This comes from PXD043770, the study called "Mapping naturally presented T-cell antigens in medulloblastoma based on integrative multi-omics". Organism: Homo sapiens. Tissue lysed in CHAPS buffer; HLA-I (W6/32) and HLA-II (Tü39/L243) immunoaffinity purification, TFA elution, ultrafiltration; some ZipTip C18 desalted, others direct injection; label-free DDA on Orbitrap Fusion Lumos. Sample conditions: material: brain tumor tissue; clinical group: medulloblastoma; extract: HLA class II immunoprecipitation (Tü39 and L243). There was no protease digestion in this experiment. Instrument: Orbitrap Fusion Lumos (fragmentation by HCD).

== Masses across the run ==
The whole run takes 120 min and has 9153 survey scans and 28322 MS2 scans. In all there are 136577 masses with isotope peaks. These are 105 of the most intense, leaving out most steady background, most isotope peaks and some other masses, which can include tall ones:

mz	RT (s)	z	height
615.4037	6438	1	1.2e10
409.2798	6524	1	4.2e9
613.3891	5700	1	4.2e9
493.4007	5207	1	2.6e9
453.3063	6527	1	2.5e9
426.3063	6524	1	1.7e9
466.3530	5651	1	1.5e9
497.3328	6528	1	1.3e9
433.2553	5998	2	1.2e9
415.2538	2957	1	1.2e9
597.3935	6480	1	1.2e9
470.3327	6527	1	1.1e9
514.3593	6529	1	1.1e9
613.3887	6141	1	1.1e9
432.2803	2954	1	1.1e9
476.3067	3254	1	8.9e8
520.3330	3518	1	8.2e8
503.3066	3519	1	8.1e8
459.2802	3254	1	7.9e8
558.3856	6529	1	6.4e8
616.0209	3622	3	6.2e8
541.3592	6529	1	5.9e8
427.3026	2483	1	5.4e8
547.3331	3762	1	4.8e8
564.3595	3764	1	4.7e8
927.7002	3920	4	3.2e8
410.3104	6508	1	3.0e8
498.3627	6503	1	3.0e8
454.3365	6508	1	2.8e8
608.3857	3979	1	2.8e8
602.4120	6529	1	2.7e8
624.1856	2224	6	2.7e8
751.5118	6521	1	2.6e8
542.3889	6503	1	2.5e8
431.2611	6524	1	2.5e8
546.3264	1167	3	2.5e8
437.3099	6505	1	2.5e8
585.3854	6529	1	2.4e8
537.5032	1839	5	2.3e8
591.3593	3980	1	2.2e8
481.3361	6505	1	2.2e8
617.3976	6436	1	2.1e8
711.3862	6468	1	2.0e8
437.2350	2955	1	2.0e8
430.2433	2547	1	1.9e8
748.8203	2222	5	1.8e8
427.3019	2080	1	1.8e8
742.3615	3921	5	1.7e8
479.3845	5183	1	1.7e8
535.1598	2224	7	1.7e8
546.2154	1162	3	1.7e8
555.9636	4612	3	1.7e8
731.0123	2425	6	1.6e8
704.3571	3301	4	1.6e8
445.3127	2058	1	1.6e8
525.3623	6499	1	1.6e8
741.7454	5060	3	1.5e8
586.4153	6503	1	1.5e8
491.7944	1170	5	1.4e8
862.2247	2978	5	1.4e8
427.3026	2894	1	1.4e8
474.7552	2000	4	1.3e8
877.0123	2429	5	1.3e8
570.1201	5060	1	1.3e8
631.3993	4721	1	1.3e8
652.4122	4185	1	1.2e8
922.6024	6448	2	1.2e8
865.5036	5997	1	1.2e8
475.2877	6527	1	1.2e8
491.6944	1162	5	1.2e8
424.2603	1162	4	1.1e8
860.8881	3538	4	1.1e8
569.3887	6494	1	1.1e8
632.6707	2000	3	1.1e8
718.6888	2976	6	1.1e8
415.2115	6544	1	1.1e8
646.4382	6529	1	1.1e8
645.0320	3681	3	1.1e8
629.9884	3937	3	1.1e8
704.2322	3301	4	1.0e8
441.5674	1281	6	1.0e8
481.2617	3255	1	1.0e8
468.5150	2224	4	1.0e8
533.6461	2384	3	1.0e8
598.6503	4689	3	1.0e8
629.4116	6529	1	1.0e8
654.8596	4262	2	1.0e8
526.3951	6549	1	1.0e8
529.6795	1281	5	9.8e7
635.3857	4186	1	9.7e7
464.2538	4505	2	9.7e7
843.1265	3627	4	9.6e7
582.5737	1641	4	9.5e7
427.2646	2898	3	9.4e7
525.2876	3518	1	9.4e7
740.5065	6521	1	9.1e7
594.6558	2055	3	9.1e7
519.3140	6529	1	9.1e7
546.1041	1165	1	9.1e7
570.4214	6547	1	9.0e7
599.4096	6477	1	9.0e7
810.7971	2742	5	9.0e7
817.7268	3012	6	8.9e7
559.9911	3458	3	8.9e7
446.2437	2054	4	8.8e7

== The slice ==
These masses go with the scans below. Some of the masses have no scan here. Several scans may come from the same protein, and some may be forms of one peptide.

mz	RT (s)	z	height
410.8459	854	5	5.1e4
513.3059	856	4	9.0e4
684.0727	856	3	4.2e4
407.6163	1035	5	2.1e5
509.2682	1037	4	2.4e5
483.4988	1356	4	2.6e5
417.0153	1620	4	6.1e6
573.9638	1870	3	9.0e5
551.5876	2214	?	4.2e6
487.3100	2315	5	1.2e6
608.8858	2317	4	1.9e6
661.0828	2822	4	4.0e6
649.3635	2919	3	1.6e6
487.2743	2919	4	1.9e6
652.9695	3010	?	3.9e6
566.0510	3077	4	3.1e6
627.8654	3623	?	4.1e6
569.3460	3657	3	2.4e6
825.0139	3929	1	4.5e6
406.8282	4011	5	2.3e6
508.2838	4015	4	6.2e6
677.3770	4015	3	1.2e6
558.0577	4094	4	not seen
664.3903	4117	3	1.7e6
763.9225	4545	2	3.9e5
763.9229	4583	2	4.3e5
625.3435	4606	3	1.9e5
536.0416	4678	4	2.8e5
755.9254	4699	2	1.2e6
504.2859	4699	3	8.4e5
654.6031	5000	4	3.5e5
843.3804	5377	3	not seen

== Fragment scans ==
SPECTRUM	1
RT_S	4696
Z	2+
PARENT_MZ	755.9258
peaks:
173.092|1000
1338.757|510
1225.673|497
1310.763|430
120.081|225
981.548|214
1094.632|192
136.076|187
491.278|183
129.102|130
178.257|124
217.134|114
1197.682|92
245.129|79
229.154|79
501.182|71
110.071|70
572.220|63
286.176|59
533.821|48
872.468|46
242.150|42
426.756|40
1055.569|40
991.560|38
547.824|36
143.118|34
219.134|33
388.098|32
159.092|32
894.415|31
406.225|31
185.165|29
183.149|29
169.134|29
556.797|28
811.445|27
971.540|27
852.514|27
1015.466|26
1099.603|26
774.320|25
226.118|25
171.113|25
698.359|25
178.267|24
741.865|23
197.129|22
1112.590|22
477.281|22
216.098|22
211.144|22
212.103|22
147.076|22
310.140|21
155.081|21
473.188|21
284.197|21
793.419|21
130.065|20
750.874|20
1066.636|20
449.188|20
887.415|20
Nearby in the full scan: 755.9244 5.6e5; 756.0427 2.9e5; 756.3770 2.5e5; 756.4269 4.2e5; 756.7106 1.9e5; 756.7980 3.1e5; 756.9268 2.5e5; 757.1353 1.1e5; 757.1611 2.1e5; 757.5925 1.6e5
Ions assigned: 143.118 a2, 155.081 y2-H2O, 171.113 b2, 173.092 y2, 183.149 internal IP-CO, 211.144 internal IP, 242.150 internal IQ, 284.197 b3, 286.176 y3, 426.756 b8(2+), 491.278 b9(2+), 547.824 b10(2+), 852.514 b8, 872.468 y8, 971.540 y9, 981.548 b9, 1066.636 a10, 1094.632 b10, 1099.603 y10, 1197.682 a11, 1225.673 b11, 1310.763 a12, 1338.757 b12
ID: GIIQQVGRELMIPG - confident

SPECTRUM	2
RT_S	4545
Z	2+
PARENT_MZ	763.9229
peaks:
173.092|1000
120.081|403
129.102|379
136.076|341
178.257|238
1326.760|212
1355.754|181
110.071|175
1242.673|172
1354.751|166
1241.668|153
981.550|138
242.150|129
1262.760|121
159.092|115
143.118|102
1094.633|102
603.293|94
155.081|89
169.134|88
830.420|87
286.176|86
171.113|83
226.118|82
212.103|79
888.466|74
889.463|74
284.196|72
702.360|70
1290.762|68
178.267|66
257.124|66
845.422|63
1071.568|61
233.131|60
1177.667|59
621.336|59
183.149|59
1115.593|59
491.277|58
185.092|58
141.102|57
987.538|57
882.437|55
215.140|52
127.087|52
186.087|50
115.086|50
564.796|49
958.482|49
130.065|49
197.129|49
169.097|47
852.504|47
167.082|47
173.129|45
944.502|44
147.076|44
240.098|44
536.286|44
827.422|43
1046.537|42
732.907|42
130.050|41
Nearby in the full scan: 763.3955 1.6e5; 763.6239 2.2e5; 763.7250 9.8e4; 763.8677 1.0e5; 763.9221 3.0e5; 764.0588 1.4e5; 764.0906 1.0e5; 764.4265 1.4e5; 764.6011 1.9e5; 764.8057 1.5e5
Relative to scan 1, the neutral mass is about 15.99 Da heavier. Recurring here: scan 1's b2, b3, b8, b9, b9(2+), b10, y2 and y3. Shifted by that mass: that scan's b11 to 1241.668, b12 to 1354.751, y8 to 888.466, y9 to 987.538, y10 to 1115.593.
Ions assigned: 143.118 a2, 155.081 y2-H2O, 171.113 b2, 173.092 y2, 284.196 b3, 286.176 y3, 491.277 b9(2+), 621.336 b11(2+), 852.504 b8, 888.466 y8, 889.463 y8 isotope, 981.550 b9, 987.538 y9, 1094.633 b10, 1115.593 y10, 1177.667 b11-CH4SO, 1241.668 b11, 1242.673 b11 isotope, 1326.760 a12, 1354.751 b12, 1355.754 b12 isotope
ID: GIIQQVGRELM(+15.99)IPG - confident

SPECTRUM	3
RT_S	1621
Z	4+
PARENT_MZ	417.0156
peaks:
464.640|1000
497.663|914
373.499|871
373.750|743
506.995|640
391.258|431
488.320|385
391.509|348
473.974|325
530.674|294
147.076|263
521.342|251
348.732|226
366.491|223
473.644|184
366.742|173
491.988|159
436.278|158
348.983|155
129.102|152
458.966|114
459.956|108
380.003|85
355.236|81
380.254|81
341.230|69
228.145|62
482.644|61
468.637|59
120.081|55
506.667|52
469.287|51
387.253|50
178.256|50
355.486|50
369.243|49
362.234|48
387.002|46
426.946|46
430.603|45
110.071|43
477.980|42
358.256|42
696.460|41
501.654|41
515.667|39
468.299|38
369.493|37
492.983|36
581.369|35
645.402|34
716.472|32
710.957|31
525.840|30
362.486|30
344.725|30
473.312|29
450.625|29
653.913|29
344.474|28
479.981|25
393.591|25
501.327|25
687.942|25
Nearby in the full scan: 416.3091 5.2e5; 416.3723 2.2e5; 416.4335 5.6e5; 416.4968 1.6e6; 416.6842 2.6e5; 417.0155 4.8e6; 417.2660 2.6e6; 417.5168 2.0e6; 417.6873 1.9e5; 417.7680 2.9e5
Ions assigned: 147.076 y2, 228.145 b2, 341.230 b3, 393.591 b10(3+), 436.278 b11(3+), 469.287 b4, 473.974 b12(3+), 506.995 b13(3+), 525.840 b9(2+), 530.674 b14(3+), 581.369 b10-NH3(2+), 645.402 b11-NH3(2+), 653.913 b11(2+)
ID: RALQVVRARKQIVAG - confident

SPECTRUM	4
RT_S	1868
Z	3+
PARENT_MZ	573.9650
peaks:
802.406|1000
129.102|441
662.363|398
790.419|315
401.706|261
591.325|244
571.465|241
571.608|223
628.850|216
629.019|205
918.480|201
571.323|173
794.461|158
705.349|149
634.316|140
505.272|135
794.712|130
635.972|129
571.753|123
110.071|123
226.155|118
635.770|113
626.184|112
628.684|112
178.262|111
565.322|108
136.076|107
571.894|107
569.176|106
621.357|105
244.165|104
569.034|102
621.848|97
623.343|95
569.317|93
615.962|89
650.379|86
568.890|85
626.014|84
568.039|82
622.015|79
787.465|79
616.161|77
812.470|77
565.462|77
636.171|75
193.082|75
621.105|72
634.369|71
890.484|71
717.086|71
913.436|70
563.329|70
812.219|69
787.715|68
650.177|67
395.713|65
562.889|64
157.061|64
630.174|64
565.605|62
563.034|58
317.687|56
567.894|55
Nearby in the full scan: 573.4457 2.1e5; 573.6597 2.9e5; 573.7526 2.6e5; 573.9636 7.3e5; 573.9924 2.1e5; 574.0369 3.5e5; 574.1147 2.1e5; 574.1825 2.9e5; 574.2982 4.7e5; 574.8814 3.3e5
Ions assigned: 136.076 Y immonium, 395.713 b7(2+), 401.706 y8(2+), 505.272 y5, 563.329 a5, 591.325 b5, 634.316 y6, 634.369 a6, 662.363 b6, 705.349 y7, 790.419 b7, 802.406 y8, 890.484 a8, 913.436 y9-NH3, 918.480 b8
ID: IRASYAQQPAESRVSG - fairly confident

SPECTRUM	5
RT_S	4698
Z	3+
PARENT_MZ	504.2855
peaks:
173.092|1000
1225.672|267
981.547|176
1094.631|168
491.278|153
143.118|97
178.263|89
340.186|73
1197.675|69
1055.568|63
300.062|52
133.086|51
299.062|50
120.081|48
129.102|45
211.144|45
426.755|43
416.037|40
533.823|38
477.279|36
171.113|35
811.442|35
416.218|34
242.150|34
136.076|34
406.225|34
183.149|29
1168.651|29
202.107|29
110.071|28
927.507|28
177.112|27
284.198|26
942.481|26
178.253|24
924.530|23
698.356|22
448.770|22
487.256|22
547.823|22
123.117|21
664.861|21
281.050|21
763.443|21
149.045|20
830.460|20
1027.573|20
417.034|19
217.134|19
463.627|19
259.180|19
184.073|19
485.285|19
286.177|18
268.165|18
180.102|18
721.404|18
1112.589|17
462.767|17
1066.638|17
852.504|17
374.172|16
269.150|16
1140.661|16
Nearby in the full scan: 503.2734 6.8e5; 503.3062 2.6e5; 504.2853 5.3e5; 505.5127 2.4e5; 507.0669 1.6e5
The same neutral mass as scan 1, in a different charge state and at about the same time. Recurring here: that scan's b8(2+), b9, b9(2+), b10, b10(2+), b11, y2 and y3.
Ions assigned: 143.118 a2, 171.113 b2, 173.092 y2, 183.149 internal IP-CO, 211.144 internal IP, 242.150 internal IQ, 268.165 y3-H2O, 284.198 b3, 286.177 y3, 374.172 internal ELM, 426.755 b8(2+), 487.256 internal ELMI, 491.278 b9(2+), 547.823 b10(2+), 852.504 b8, 981.547 b9, 1066.638 a10, 1094.631 b10, 1197.675 a11, 1225.672 b11
ID: GIIQQVGRELMIPG - confident

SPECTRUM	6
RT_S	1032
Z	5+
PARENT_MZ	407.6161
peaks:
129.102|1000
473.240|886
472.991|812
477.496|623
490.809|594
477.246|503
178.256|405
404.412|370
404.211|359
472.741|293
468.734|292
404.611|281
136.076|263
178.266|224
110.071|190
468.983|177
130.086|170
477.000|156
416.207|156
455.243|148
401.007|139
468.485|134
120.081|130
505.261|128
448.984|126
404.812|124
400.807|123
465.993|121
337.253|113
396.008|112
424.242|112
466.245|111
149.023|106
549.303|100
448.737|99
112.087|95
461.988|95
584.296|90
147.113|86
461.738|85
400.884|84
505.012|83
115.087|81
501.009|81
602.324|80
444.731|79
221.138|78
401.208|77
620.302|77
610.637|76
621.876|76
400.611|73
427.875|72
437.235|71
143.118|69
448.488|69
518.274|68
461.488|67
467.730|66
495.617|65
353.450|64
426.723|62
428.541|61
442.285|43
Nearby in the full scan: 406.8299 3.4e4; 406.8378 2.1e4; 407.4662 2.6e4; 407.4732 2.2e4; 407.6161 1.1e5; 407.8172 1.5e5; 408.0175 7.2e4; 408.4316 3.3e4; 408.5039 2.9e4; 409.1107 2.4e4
Ions assigned: 110.071 H immonium, 112.087 R-NH3 immonium, 129.102 y1-H2O, 130.086 y1-NH3, 136.076 Y immonium, 147.113 y1, 221.138 b3(2+), 404.211 parent-NH3(5+), 404.412 parent-NH3(5+) isotope, 404.611 parent-NH3(5+) 2nd isotope, 404.812 parent-NH3(5+) 3rd isotope, 416.207 b6(2+), 424.242 b3-NH3, 427.875 b9(3+), 602.324 y9(2+)
ID: RQRMMQMYRHKRANK - fairly confident

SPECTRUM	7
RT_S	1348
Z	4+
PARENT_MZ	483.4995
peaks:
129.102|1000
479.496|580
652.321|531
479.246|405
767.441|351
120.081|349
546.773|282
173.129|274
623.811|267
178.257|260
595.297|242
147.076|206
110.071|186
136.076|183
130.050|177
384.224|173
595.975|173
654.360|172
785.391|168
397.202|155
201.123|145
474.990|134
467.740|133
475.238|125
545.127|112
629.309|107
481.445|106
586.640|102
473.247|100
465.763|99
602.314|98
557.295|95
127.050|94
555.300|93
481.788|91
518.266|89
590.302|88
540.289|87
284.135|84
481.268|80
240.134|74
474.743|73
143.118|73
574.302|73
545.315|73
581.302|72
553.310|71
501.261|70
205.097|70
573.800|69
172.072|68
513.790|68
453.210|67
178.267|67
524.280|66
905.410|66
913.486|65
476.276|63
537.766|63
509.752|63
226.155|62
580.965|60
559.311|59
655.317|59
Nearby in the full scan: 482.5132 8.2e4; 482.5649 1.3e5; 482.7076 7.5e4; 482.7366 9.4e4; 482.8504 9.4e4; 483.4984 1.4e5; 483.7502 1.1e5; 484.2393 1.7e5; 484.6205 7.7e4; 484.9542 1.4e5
Ions assigned: 110.071 H immonium, 130.050 y1-NH3, 136.076 Y immonium, 147.076 y1, 172.072 b2, 284.135 y2, 453.210 y7(2+), 479.246 parent-NH3(4+), 479.496 parent-NH3(4+) isotope, 509.752 y8(2+), 513.790 b9(2+), 540.289 y4, 555.300 b5, 573.800 y9(2+), 574.302 y9(2+) isotope, 629.309 y10-H2O(2+), 655.317 y5, 785.391 b7, 905.410 y7, 913.486 b8
ID: GNIRNTEKLSYDKQHQ - confident

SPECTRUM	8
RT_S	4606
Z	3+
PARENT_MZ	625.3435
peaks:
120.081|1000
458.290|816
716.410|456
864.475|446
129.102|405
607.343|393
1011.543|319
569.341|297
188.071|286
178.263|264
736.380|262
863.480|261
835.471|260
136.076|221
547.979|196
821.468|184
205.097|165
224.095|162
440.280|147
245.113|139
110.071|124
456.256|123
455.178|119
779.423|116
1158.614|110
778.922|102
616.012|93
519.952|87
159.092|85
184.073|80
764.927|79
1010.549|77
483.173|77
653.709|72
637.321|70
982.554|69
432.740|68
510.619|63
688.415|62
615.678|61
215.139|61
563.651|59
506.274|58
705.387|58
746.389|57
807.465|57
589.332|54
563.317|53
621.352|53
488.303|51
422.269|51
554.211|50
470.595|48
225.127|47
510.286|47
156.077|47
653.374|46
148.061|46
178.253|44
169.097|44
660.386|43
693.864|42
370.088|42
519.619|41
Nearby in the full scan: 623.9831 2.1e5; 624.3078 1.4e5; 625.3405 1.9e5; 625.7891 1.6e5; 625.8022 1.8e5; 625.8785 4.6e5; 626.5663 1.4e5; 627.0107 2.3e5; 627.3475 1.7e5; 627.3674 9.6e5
Ions assigned: 120.081 F immonium, 159.092 W immonium, 205.097 y1, 432.740 y6(2+), 456.256 b4, 506.274 y7(2+), 569.341 b5, 621.352 y4, 688.415 a6, 705.387 b11(2+), 716.410 b6, 736.380 y5, 778.922 b12(2+), 779.423 b12(2+) isotope, 835.471 b13(2+), 863.480 b7, 864.475 y6, 982.554 a8, 1010.549 b8, 1011.543 y7, 1158.614 y8
ID: IRGEIFFFKDRFIW - confident

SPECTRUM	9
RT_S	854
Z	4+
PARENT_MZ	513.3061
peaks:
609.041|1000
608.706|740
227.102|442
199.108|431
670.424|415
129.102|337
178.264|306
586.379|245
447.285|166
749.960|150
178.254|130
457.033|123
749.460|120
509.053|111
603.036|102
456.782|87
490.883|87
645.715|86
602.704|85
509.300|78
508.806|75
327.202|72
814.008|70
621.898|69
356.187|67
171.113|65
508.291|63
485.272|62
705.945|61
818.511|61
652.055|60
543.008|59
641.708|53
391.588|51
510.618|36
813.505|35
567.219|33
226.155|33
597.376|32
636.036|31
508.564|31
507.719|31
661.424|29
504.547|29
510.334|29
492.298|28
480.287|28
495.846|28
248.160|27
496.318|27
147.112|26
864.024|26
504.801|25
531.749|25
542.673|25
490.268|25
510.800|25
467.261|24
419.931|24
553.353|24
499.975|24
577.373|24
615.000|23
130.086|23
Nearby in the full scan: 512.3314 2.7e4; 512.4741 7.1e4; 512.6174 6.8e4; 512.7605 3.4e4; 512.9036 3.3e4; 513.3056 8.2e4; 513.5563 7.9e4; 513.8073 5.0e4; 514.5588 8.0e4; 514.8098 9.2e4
Ions assigned: 129.102 y1-H2O, 130.086 y1-NH3, 147.112 y1, 171.113 internal AV, 199.108 a2, 226.155 internal PK, 227.102 b2, 248.160 y2, 327.202 internal PTK, 356.187 b7(2+), 447.285 y13(3+), 456.782 y18(4+), 457.033 y18(4+) isotope, 485.272 internal PTKSA, 499.975 y15(3+), 508.806 parent-H2O(4+), 509.053 parent-NH3(4+), 509.300 parent-NH3(4+) isotope, 542.673 y16(3+), 577.373 y11-H2O(2+), 586.379 y11(2+), 608.706 y18(3+), 609.041 y18(3+) isotope, 621.898 y12(2+), 661.424 y13-H2O(2+), 670.424 y13(2+), 705.945 y14(2+), 749.460 y15(2+), 749.960 y15(2+) isotope, 813.505 y16(2+), 818.511 y8, 864.024 y17(2+)
ID: PEPTKSAPAPKKGSKKAVTK - confident

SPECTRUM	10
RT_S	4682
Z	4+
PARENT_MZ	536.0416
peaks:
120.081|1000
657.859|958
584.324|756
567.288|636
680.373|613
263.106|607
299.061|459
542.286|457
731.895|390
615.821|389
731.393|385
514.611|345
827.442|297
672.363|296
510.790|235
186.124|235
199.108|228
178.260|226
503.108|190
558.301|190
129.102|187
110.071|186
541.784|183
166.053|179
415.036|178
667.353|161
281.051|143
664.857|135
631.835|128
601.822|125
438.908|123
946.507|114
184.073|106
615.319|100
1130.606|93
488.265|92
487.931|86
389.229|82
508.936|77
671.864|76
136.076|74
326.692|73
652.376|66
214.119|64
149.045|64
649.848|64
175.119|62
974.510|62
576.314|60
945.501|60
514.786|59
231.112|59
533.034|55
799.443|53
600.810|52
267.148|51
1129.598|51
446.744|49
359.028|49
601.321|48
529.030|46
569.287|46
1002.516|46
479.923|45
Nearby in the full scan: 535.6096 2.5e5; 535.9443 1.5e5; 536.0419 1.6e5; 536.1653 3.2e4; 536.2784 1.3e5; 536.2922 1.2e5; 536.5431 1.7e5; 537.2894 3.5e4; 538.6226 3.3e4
Ions assigned: 120.081 F immonium, 175.119 y1, 389.229 y5(2+), 438.908 y9(3+), 446.744 y6(2+), 487.931 y10(3+), 488.265 y10(3+) isotope, 510.790 y7(2+), 567.288 b5, 584.324 y8(2+), 652.376 a6, 657.859 y9(2+), 680.373 b6, 731.393 y10(2+), 731.895 y10(2+) isotope, 799.443 a7, 827.442 b7, 974.510 b8
ID: (-17.03)-QIRGEIFFFKDRFIWR - confident

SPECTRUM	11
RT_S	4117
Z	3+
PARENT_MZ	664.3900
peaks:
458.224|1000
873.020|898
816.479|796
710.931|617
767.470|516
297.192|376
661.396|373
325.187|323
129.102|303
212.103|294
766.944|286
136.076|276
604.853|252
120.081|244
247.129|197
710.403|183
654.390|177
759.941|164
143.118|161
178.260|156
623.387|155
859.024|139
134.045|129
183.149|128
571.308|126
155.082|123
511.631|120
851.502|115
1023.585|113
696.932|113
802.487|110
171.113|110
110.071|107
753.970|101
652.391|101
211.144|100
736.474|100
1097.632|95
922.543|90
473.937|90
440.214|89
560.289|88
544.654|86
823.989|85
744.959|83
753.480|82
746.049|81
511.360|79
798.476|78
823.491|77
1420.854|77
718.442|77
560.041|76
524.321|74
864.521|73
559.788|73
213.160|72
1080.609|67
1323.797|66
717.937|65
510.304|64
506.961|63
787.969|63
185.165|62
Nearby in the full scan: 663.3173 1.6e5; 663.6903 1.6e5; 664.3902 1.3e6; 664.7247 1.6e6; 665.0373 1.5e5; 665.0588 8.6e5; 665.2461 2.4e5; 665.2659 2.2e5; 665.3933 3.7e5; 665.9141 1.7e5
Ions assigned: 134.045 y1, 143.118 internal GI-CO, 155.082 internal PG, 171.113 internal GI, 183.149 a2, 185.165 internal VI-CO, 211.144 b2, 212.103 internal PGG, 213.160 internal VI, 247.129 y2, 297.192 a4, 325.187 b4, 440.214 y5-H2O, 458.224 y5, 510.304 internal PGGAKV, 524.321 b6, 571.308 y6, 604.853 b13(2+), 623.387 b7, 652.391 b14-H2O(2+), 661.396 b14(2+), 710.931 b15(2+), 736.474 b8, 767.470 b16(2+), 798.476 y16(2+), 851.502 b9, 873.020 b19(2+), 922.543 b10, 1023.585 b11, 1080.609 b12, 1420.854 b15
ID: IPGGAKVIDATGKLVIPGGID - confident

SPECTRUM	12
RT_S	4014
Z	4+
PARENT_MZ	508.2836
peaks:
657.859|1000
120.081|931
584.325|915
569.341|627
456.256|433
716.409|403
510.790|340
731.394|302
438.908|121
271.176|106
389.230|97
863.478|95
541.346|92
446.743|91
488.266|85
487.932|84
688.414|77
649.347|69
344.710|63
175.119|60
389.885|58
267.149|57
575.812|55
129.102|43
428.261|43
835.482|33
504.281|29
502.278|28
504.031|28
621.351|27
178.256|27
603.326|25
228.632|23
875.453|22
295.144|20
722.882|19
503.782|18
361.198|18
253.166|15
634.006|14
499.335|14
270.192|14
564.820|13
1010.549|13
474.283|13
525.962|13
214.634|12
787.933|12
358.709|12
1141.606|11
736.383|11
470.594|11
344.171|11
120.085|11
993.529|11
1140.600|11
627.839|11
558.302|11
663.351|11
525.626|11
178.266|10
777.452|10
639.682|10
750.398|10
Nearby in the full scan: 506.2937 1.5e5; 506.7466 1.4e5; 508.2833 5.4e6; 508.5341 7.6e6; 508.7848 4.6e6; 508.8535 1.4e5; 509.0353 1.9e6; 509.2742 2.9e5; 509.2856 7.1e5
Relative to scan 8, this peptide measures about 156.10 Da heavier. Shared peaks include that scan's b4, b5, b6, b7 and b8. Moved by the same mass, divided by the ion's charge: scan 8's y1 to 361.198 (y2 here), y4 to 777.452 (y5 here), y6(2+) to 510.790 (y7(2+) here), y7(2+) to 584.325 (y8(2+) here).
Ions assigned: 120.081 F immonium, 175.119 y1, 228.632 b4(2+), 253.166 b2-NH3, 267.149 internal FF-CO, 270.192 b2, 295.144 internal FF, 344.171 y2-NH3, 358.709 b6(2+), 361.198 y2, 389.230 y5(2+), 389.885 y8(3+), 428.261 a4, 438.908 y9(3+), 446.743 y6(2+), 456.256 b4, 470.594 b11(3+), 474.283 y3, 487.932 y10(3+), 488.266 y10(3+) isotope, 502.278 y7-NH3(2+), 503.782 parent-H2O(4+), 504.031 parent-NH3(4+), 504.281 parent-NH3(4+) isotope, 510.790 y7(2+), 525.626 y11(3+), 525.962 y11(3+) isotope, 541.346 a5, 569.341 b5, 575.812 y8-NH3(2+), 584.325 y8(2+), 621.351 y4, 639.682 y14(3+), 649.347 y9-NH3(2+), 657.859 y9(2+), 688.414 a6, 716.409 b6, 722.882 y10-NH3(2+), 731.394 y10(2+), 777.452 y5, 787.933 y11(2+), 835.482 a7, 863.478 b7, 875.453 y6-NH3, 1010.549 b8
ID: IRGEIFFFKDRFIWR - confident

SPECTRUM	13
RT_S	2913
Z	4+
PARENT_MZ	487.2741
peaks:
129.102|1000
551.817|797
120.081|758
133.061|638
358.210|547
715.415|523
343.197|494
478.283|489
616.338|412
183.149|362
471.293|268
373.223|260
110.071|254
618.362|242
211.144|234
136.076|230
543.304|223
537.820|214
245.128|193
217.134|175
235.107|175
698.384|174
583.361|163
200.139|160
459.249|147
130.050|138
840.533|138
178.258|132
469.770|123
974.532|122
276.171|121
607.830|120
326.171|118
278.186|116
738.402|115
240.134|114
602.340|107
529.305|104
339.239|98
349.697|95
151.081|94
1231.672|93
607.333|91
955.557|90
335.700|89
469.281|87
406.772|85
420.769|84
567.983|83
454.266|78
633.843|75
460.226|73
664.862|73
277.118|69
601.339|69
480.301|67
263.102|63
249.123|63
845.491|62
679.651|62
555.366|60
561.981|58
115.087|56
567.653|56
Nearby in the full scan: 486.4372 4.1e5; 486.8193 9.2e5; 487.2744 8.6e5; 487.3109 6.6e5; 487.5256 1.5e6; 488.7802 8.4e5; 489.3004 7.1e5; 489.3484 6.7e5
Ions assigned: 120.081 F immonium, 133.061 y1, 183.149 internal PI-CO, 211.144 internal PI, 217.134 internal PF-CO, 235.107 internal DF-CO, 240.134 b2-H2O, 245.128 internal PF, 249.123 internal FE-CO, 263.102 internal DF, 276.171 internal FK, 277.118 internal FE, 326.171 y3-NH3, 339.239 internal KPI, 343.197 y3, 349.697 y6-NH3(2+), 358.210 y6(2+), 373.223 internal PFK, 420.769 b7(2+), 454.266 y4-NH3, 469.281 b8-H2O(2+), 469.770 b8-NH3(2+), 471.293 y4, 478.283 b8(2+), 543.304 b9-NH3(2+), 551.817 b9(2+), 567.653 b14(3+), 567.983 b14(3+) isotope, 583.361 internal PFKPI, 601.339 y5-NH3, 607.333 b10-H2O(2+), 607.830 b10-NH3(2+), 616.338 b10(2+), 618.362 y5, 664.862 b11(2+), 698.384 y6-NH3, 715.415 y6, 738.402 b12(2+), 840.533 b7, 955.557 b8, 1231.672 b10
ID: KEKKVNIDFEPFKPIN - confident

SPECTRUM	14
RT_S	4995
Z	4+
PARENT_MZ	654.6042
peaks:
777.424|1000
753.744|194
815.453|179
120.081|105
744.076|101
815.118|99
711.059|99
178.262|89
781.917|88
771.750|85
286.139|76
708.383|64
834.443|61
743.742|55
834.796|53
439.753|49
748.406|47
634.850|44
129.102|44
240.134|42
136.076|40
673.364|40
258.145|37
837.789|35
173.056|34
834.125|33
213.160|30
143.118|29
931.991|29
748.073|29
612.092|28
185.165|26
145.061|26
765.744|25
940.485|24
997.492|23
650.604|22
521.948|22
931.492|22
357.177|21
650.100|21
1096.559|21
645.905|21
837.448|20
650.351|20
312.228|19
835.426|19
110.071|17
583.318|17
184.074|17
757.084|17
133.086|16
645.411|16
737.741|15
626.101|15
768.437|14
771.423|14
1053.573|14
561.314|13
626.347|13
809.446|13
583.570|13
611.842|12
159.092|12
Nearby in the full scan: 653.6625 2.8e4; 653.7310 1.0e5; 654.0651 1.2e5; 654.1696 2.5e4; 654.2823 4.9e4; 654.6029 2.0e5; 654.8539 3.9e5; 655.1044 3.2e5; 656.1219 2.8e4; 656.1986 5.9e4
Ions assigned: 120.081 F immonium, 145.061 a2, 159.092 W immonium, 173.056 b2, 258.145 a3, 286.139 b3, 357.177 b4, 439.753 y6(2+), 561.314 y8(2+), 583.318 y18(4+), 583.570 y18(4+) isotope, 634.850 y9(2+), 650.100 parent-H2O(4+), 650.351 parent-NH3(4+), 650.604 parent-NH3(4+) isotope, 673.364 y15(3+), 708.383 y10(2+), 711.059 y16(3+), 753.744 y17(3+), 777.424 y18(3+), 781.917 y11(2+), 815.118 y19(3+), 815.453 y19(3+) isotope, 834.125 y20(3+), 931.492 y14(2+), 931.991 y14(2+) isotope, 940.485 b9, 1053.573 b10
ID: DGIAQIRGEIFFFKDRFIWRT - confident

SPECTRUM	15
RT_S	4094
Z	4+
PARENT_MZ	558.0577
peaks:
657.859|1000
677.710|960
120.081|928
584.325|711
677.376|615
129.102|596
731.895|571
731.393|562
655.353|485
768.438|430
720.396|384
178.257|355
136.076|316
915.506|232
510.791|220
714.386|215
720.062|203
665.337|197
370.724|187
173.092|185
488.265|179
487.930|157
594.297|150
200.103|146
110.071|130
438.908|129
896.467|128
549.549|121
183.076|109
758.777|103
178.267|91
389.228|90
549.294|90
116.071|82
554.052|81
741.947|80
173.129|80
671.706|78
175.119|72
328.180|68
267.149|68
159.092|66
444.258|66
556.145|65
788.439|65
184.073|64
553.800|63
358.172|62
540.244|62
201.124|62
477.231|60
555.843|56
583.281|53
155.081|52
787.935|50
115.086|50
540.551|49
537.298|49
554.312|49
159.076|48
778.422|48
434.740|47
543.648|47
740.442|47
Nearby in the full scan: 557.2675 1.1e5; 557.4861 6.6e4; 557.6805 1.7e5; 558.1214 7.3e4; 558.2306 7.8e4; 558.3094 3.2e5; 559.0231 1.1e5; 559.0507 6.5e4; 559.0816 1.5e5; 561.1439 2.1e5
Relative to scan 12, the neutral mass is about 199.10 Da heavier. Recurring here: that scan's y5(2+), y7(2+), y8(2+), y9(2+), y9(3+), y10(2+), y10(3+) and y11(2+). Moved by the same mass, divided by the ion's charge: scan 12's b4 to 655.353 (b6 here), b4(2+) to 328.180 (b6(2+) here), b5 to 768.438 (b7 here), b6 to 915.506 (b8 here).
Ions assigned: 120.081 F immonium, 159.092 W immonium, 175.119 y1, 183.076 b2-NH3, 200.103 b2, 328.180 b6(2+), 389.228 y5(2+), 438.908 y9(3+), 487.930 y10(3+), 488.265 y10(3+) isotope, 510.791 y7(2+), 553.800 parent-NH3(4+), 554.052 parent-NH3(4+) isotope, 584.325 y8(2+), 655.353 b6, 657.859 y9(2+), 677.376 y15(3+), 677.710 y15(3+) isotope, 720.062 y16(3+), 720.396 y16(3+) isotope, 731.393 y10(2+), 731.895 y10(2+) isotope, 740.442 a7, 768.438 b7, 787.935 y11(2+), 788.439 y11(2+) isotope, 915.506 b8
ID: AQIRGEIFFFKDRFIWR - confident
Likely co-fragmented peptide: ITGKWFYIASAFRN [z=3] - 594.297 y5, 665.337 y6, 778.422 y7, 896.467 b7

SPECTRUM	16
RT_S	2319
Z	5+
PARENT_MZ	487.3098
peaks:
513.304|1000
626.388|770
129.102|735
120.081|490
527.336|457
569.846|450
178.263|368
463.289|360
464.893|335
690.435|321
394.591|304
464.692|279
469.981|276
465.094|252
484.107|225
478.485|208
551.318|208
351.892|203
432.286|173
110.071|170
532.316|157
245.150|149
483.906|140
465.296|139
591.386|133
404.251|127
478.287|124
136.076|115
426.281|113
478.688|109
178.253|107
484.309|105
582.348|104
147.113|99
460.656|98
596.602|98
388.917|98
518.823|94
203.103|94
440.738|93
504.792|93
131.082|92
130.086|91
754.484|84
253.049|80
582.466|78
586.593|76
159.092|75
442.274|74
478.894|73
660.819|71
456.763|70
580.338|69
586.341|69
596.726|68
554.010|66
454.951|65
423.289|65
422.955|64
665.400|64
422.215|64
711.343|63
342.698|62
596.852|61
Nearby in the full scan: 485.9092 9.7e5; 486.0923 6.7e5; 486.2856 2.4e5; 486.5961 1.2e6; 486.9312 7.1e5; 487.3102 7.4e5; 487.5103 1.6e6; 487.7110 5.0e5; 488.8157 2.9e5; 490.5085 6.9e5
Ions assigned: 159.092 W immonium, 342.698 b6(2+), 351.892 b9(3+), 394.591 b10(3+), 432.286 b11(3+), 463.289 b8(2+), 469.981 b12(3+), 483.906 parent-NH3(5+), 484.107 parent-NH3(5+) isotope, 484.309 parent-NH3(5+) 2nd isotope, 504.792 y8-NH3(2+), 513.304 y8(2+), 518.823 b9-NH3(2+), 527.336 b9(2+), 569.846 y9(2+), 591.386 b10(2+), 626.388 y10(2+), 690.435 y11(2+), 754.484 y12(2+)
ID: SRAVRNLKKKLLPWQRRGLL - fairly confident

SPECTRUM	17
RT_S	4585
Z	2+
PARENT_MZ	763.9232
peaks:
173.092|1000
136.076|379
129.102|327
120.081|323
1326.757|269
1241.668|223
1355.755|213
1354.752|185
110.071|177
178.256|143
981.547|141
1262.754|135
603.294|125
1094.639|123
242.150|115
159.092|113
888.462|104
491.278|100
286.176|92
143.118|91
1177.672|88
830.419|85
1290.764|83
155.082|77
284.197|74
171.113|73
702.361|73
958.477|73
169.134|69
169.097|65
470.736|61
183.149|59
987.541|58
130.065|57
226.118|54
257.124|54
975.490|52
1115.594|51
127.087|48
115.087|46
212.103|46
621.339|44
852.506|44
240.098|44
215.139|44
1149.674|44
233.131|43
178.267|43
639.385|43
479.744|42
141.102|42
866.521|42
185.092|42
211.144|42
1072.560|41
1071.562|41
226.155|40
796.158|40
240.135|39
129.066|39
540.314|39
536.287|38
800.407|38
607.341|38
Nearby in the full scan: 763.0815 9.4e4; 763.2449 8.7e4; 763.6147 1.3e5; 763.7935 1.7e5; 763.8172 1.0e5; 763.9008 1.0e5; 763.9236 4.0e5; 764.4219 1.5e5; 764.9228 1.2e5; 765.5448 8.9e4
Same precursor as scan 2. Recurring here: that scan's b10, b11, b11(2+), b12, y2, y3, y8 and y10.
Ions assigned: 143.118 a2, 155.082 y2-H2O, 171.113 b2, 173.092 y2, 284.197 b3, 286.176 y3, 491.278 b9(2+), 540.314 b5, 621.339 b11(2+), 639.385 b6, 852.506 b8, 888.462 y8, 981.547 b9, 1094.639 b10, 1115.594 y10, 1177.672 b11-CH4SO, 1241.668 b11, 1326.757 a12, 1354.752 b12, 1355.755 b12 isotope
ID: GIIQQVGRELM(+15.99)IPG - confident

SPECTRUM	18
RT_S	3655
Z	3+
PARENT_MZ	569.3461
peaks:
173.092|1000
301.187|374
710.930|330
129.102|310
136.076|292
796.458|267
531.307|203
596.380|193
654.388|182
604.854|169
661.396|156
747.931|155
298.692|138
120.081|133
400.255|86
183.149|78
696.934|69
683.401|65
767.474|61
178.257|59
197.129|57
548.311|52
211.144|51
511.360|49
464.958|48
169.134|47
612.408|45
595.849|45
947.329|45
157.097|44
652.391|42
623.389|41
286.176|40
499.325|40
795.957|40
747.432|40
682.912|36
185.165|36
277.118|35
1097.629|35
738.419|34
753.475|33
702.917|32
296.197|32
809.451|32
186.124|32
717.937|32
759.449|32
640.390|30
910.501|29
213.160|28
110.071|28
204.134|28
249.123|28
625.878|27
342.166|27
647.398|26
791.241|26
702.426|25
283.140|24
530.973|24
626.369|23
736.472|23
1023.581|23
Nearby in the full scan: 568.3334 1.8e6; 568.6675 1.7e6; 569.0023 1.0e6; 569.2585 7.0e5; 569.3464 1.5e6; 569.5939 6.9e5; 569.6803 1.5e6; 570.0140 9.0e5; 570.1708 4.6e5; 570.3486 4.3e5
Compared with scan 11, this peptide measures about 285.13 Da lighter. Recurring here: that scan's b2, b7, b8, b11, b13(2+), b14(2+), b15(2+) and b16(2+). Moved by the same mass: that scan's y5 to 173.092 (y2 here), y6 to 286.176 (y3 here).
Ions assigned: 173.092 y2, 183.149 a2, 211.144 b2, 283.140 internal PGGA, 286.176 y3, 400.255 internal TGKL, 595.849 b13-H2O(2+), 604.854 b13(2+), 623.389 b7, 647.398 y13-NH3(2+), 652.391 b14-H2O(2+), 661.396 b14(2+), 682.912 y14-NH3(2+), 710.930 b15(2+), 736.472 b8, 767.474 b16(2+), 1023.581 b11
ID: IPGGAKVIDATGKLVIPG - fairly confident

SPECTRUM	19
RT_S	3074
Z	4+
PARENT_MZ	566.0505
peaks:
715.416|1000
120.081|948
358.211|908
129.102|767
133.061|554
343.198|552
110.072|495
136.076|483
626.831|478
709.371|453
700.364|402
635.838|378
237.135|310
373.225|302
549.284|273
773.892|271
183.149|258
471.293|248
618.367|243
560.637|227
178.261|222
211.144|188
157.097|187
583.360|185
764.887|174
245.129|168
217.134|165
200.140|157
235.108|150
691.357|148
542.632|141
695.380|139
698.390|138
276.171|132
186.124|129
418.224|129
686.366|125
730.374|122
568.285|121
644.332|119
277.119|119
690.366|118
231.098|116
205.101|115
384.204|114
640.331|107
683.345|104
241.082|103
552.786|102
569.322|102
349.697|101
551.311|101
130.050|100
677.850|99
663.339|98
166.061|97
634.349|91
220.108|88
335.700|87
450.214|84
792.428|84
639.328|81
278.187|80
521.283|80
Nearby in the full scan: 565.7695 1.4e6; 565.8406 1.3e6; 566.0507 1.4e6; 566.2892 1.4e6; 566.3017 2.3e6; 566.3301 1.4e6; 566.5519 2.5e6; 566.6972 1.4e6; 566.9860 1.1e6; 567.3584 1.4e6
Compared with scan 13, the neutral mass is about 315.11 Da heavier. Shared peaks include scan 13's y1, y3, y4, y5, y6 and y6(2+). Moved by the same mass, divided by the ion's charge: scan 13's b8(2+) to 635.838 (b11(2+) here), b9(2+) to 709.371 (b12(2+) here), b10(2+) to 773.892 (b13(2+) here).
Ions assigned: 120.081 F immonium, 133.061 y1, 183.149 internal PI-CO, 186.124 internal GK, 211.144 internal PI, 217.134 internal PF-CO, 231.098 a2, 241.082 b2-H2O, 245.129 internal PF, 276.171 internal FK, 277.119 internal FE, 343.198 y3, 349.697 y6-NH3(2+), 358.211 y6(2+), 373.225 internal PFK, 471.293 y4, 569.322 b10-H2O(2+), 583.360 internal PFKPI, 618.367 y5, 626.831 b11-H2O(2+), 635.838 b11(2+), 640.331 b16(3+), 698.390 y6-NH3, 700.364 b12-H2O(2+), 709.371 b12(2+), 715.416 y6, 764.887 b13-H2O(2+), 773.892 b13(2+)
ID: EEGKEKKVNIDFEPFKPIN - fairly confident

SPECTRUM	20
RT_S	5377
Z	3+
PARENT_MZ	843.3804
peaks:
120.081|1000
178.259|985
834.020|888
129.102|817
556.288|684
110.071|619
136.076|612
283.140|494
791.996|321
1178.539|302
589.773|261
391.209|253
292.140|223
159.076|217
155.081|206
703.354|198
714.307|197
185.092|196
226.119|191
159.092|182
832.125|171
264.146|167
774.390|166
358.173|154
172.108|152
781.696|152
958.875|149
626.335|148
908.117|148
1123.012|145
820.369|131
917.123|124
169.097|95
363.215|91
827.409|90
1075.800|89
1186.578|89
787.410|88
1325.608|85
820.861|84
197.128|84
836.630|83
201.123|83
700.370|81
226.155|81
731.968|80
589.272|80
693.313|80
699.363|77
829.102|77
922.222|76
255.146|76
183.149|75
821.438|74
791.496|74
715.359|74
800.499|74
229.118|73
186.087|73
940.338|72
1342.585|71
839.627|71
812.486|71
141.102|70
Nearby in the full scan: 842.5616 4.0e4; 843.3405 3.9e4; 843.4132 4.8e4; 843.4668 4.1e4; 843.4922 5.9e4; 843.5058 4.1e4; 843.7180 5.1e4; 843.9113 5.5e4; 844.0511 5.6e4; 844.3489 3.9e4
Ions assigned: 110.071 H immonium, 120.081 F immonium, 136.076 Y immonium, 159.076 a2, 226.119 internal APG, 283.140 internal PGQ, 292.140 internal PGH, 391.209 internal PGHV, 556.288 y5, 703.354 y6, 774.390 y7, 1123.012 y20(2+)
ID: DAPGQYGAYFHDDGFLAFPGHVF - tentative

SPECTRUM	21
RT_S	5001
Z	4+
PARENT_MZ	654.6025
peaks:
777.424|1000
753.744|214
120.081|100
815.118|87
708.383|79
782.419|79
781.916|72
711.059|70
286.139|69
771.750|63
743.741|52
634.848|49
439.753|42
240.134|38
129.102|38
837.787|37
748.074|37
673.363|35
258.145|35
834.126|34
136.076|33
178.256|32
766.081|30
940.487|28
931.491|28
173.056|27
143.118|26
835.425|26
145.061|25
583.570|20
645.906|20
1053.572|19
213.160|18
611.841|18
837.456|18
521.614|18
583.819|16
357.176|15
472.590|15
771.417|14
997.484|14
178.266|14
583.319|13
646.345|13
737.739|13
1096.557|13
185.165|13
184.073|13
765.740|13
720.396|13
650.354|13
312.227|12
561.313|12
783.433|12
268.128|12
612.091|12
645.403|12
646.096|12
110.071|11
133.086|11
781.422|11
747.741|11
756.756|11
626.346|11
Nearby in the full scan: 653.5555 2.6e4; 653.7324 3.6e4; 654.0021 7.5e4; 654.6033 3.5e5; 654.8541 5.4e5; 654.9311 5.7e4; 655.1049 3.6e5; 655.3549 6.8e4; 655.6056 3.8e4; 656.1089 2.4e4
The same precursor as scan 14 and at about the same time. Recurring here: scan 14's y14(2+), y15(3+), y16(3+), y17(3+), y18(3+), y18(4+), y19(3+) and y20(3+).
Ions assigned: 120.081 F immonium, 145.061 a2, 173.056 b2, 258.145 a3, 268.128 b3-H2O, 286.139 b3, 357.176 b4, 439.753 y6(2+), 472.590 y10(3+), 521.614 y11(3+), 561.313 y8(2+), 583.319 y18(4+), 583.570 y18(4+) isotope, 583.819 y18(4+) 2nd isotope, 634.848 y9(2+), 673.363 y15(3+), 708.383 y10(2+), 711.059 y16(3+), 753.744 y17(3+), 777.424 y18(3+), 781.916 y11(2+), 782.419 y11(2+) isotope, 815.118 y19(3+), 834.126 y20(3+), 931.491 y14(2+), 940.487 b9, 1053.572 b10
ID: DGIAQIRGEIFFFKDRFIWRT - confident

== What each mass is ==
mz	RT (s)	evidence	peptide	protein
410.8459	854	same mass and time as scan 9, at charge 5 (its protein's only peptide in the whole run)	PEPTKSAPAPKKGSKKAVTK	H2BC5 (rests on one peptide)
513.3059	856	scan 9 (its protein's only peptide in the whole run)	PEPTKSAPAPKKGSKKAVTK	H2BC5 (rests on one peptide)
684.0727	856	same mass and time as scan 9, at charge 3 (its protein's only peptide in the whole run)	PEPTKSAPAPKKGSKKAVTK	H2BC5 (rests on one peptide)
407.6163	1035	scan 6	RQRMMQMYRHKRANK	SUGP2
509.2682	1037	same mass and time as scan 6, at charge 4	RQRMMQMYRHKRANK	SUGP2
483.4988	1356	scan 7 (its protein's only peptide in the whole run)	GNIRNTEKLSYDKQHQ	CLSTN2 (rests on one peptide)
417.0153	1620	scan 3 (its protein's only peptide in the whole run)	RALQVVRARKQIVAG	CST3 (rests on one peptide)
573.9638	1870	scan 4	IRASYAQQPAESRVSG	HSPG2
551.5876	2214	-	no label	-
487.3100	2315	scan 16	SRAVRNLKKKLLPWQRRGLL	SUGP2
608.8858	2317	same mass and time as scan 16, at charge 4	SRAVRNLKKKLLPWQRRGLL	SUGP2
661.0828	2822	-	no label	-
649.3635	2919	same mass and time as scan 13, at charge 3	KEKKVNIDFEPFKPIN	ETF1
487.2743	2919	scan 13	KEKKVNIDFEPFKPIN	ETF1
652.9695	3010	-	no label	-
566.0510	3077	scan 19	EEGKEKKVNIDFEPFKPIN	ETF1
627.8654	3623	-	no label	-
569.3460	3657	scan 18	IPGGAKVIDATGKLVIPG	DPYSL5
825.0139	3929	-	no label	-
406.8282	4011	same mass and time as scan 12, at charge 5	IRGEIFFFKDRFIWR	MMP2
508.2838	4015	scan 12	IRGEIFFFKDRFIWR	MMP2
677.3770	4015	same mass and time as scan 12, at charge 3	IRGEIFFFKDRFIWR	MMP2
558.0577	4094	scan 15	AQIRGEIFFFKDRFIWR	MMP2
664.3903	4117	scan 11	IPGGAKVIDATGKLVIPGGID	DPYSL5
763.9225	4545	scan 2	GIIQQVGRELM(+15.99)IPG	DPYSL5
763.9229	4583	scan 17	GIIQQVGRELM(+15.99)IPG	DPYSL5
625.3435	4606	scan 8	IRGEIFFFKDRFIW	MMP2
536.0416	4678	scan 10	(-17.03)-QIRGEIFFFKDRFIWR	MMP2
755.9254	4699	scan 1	GIIQQVGRELMIPG	DPYSL5
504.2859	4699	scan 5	GIIQQVGRELMIPG	DPYSL5
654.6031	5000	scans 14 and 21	DGIAQIRGEIFFFKDRFIWRT	MMP2
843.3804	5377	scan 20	DAPGQYGAYFHDDGFLAFPGHVF (uncertain)	HSPG2, if the peptide is right

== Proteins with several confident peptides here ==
- Scans 1, 2, 5, 11, 17 and 18: 3 peptides of Dihydropyrimidinase-related protein 5 (DPYSL5, Q9BPU6). These scans cover residues 33-64 of its 564 residues.
- Scans 6 and 16: 2 peptides of SURP and G-patch domain-containing protein 2 (SUGP2, Q8IX01). These scans cover residues 664-683 and 1068-1082 of its 1082 residues.
- Scans 8, 10, 12, 14, 15 and 21: 5 peptides of 72 kDa type IV collagenase (MMP2, P08253). These scans cover residues 476-496 of its 660 residues.
- Scans 13 and 19: 2 peptides of Eukaryotic peptide chain release factor subunit 1 (ETF1, P62495). These scans cover residues 103-121 of its 437 residues.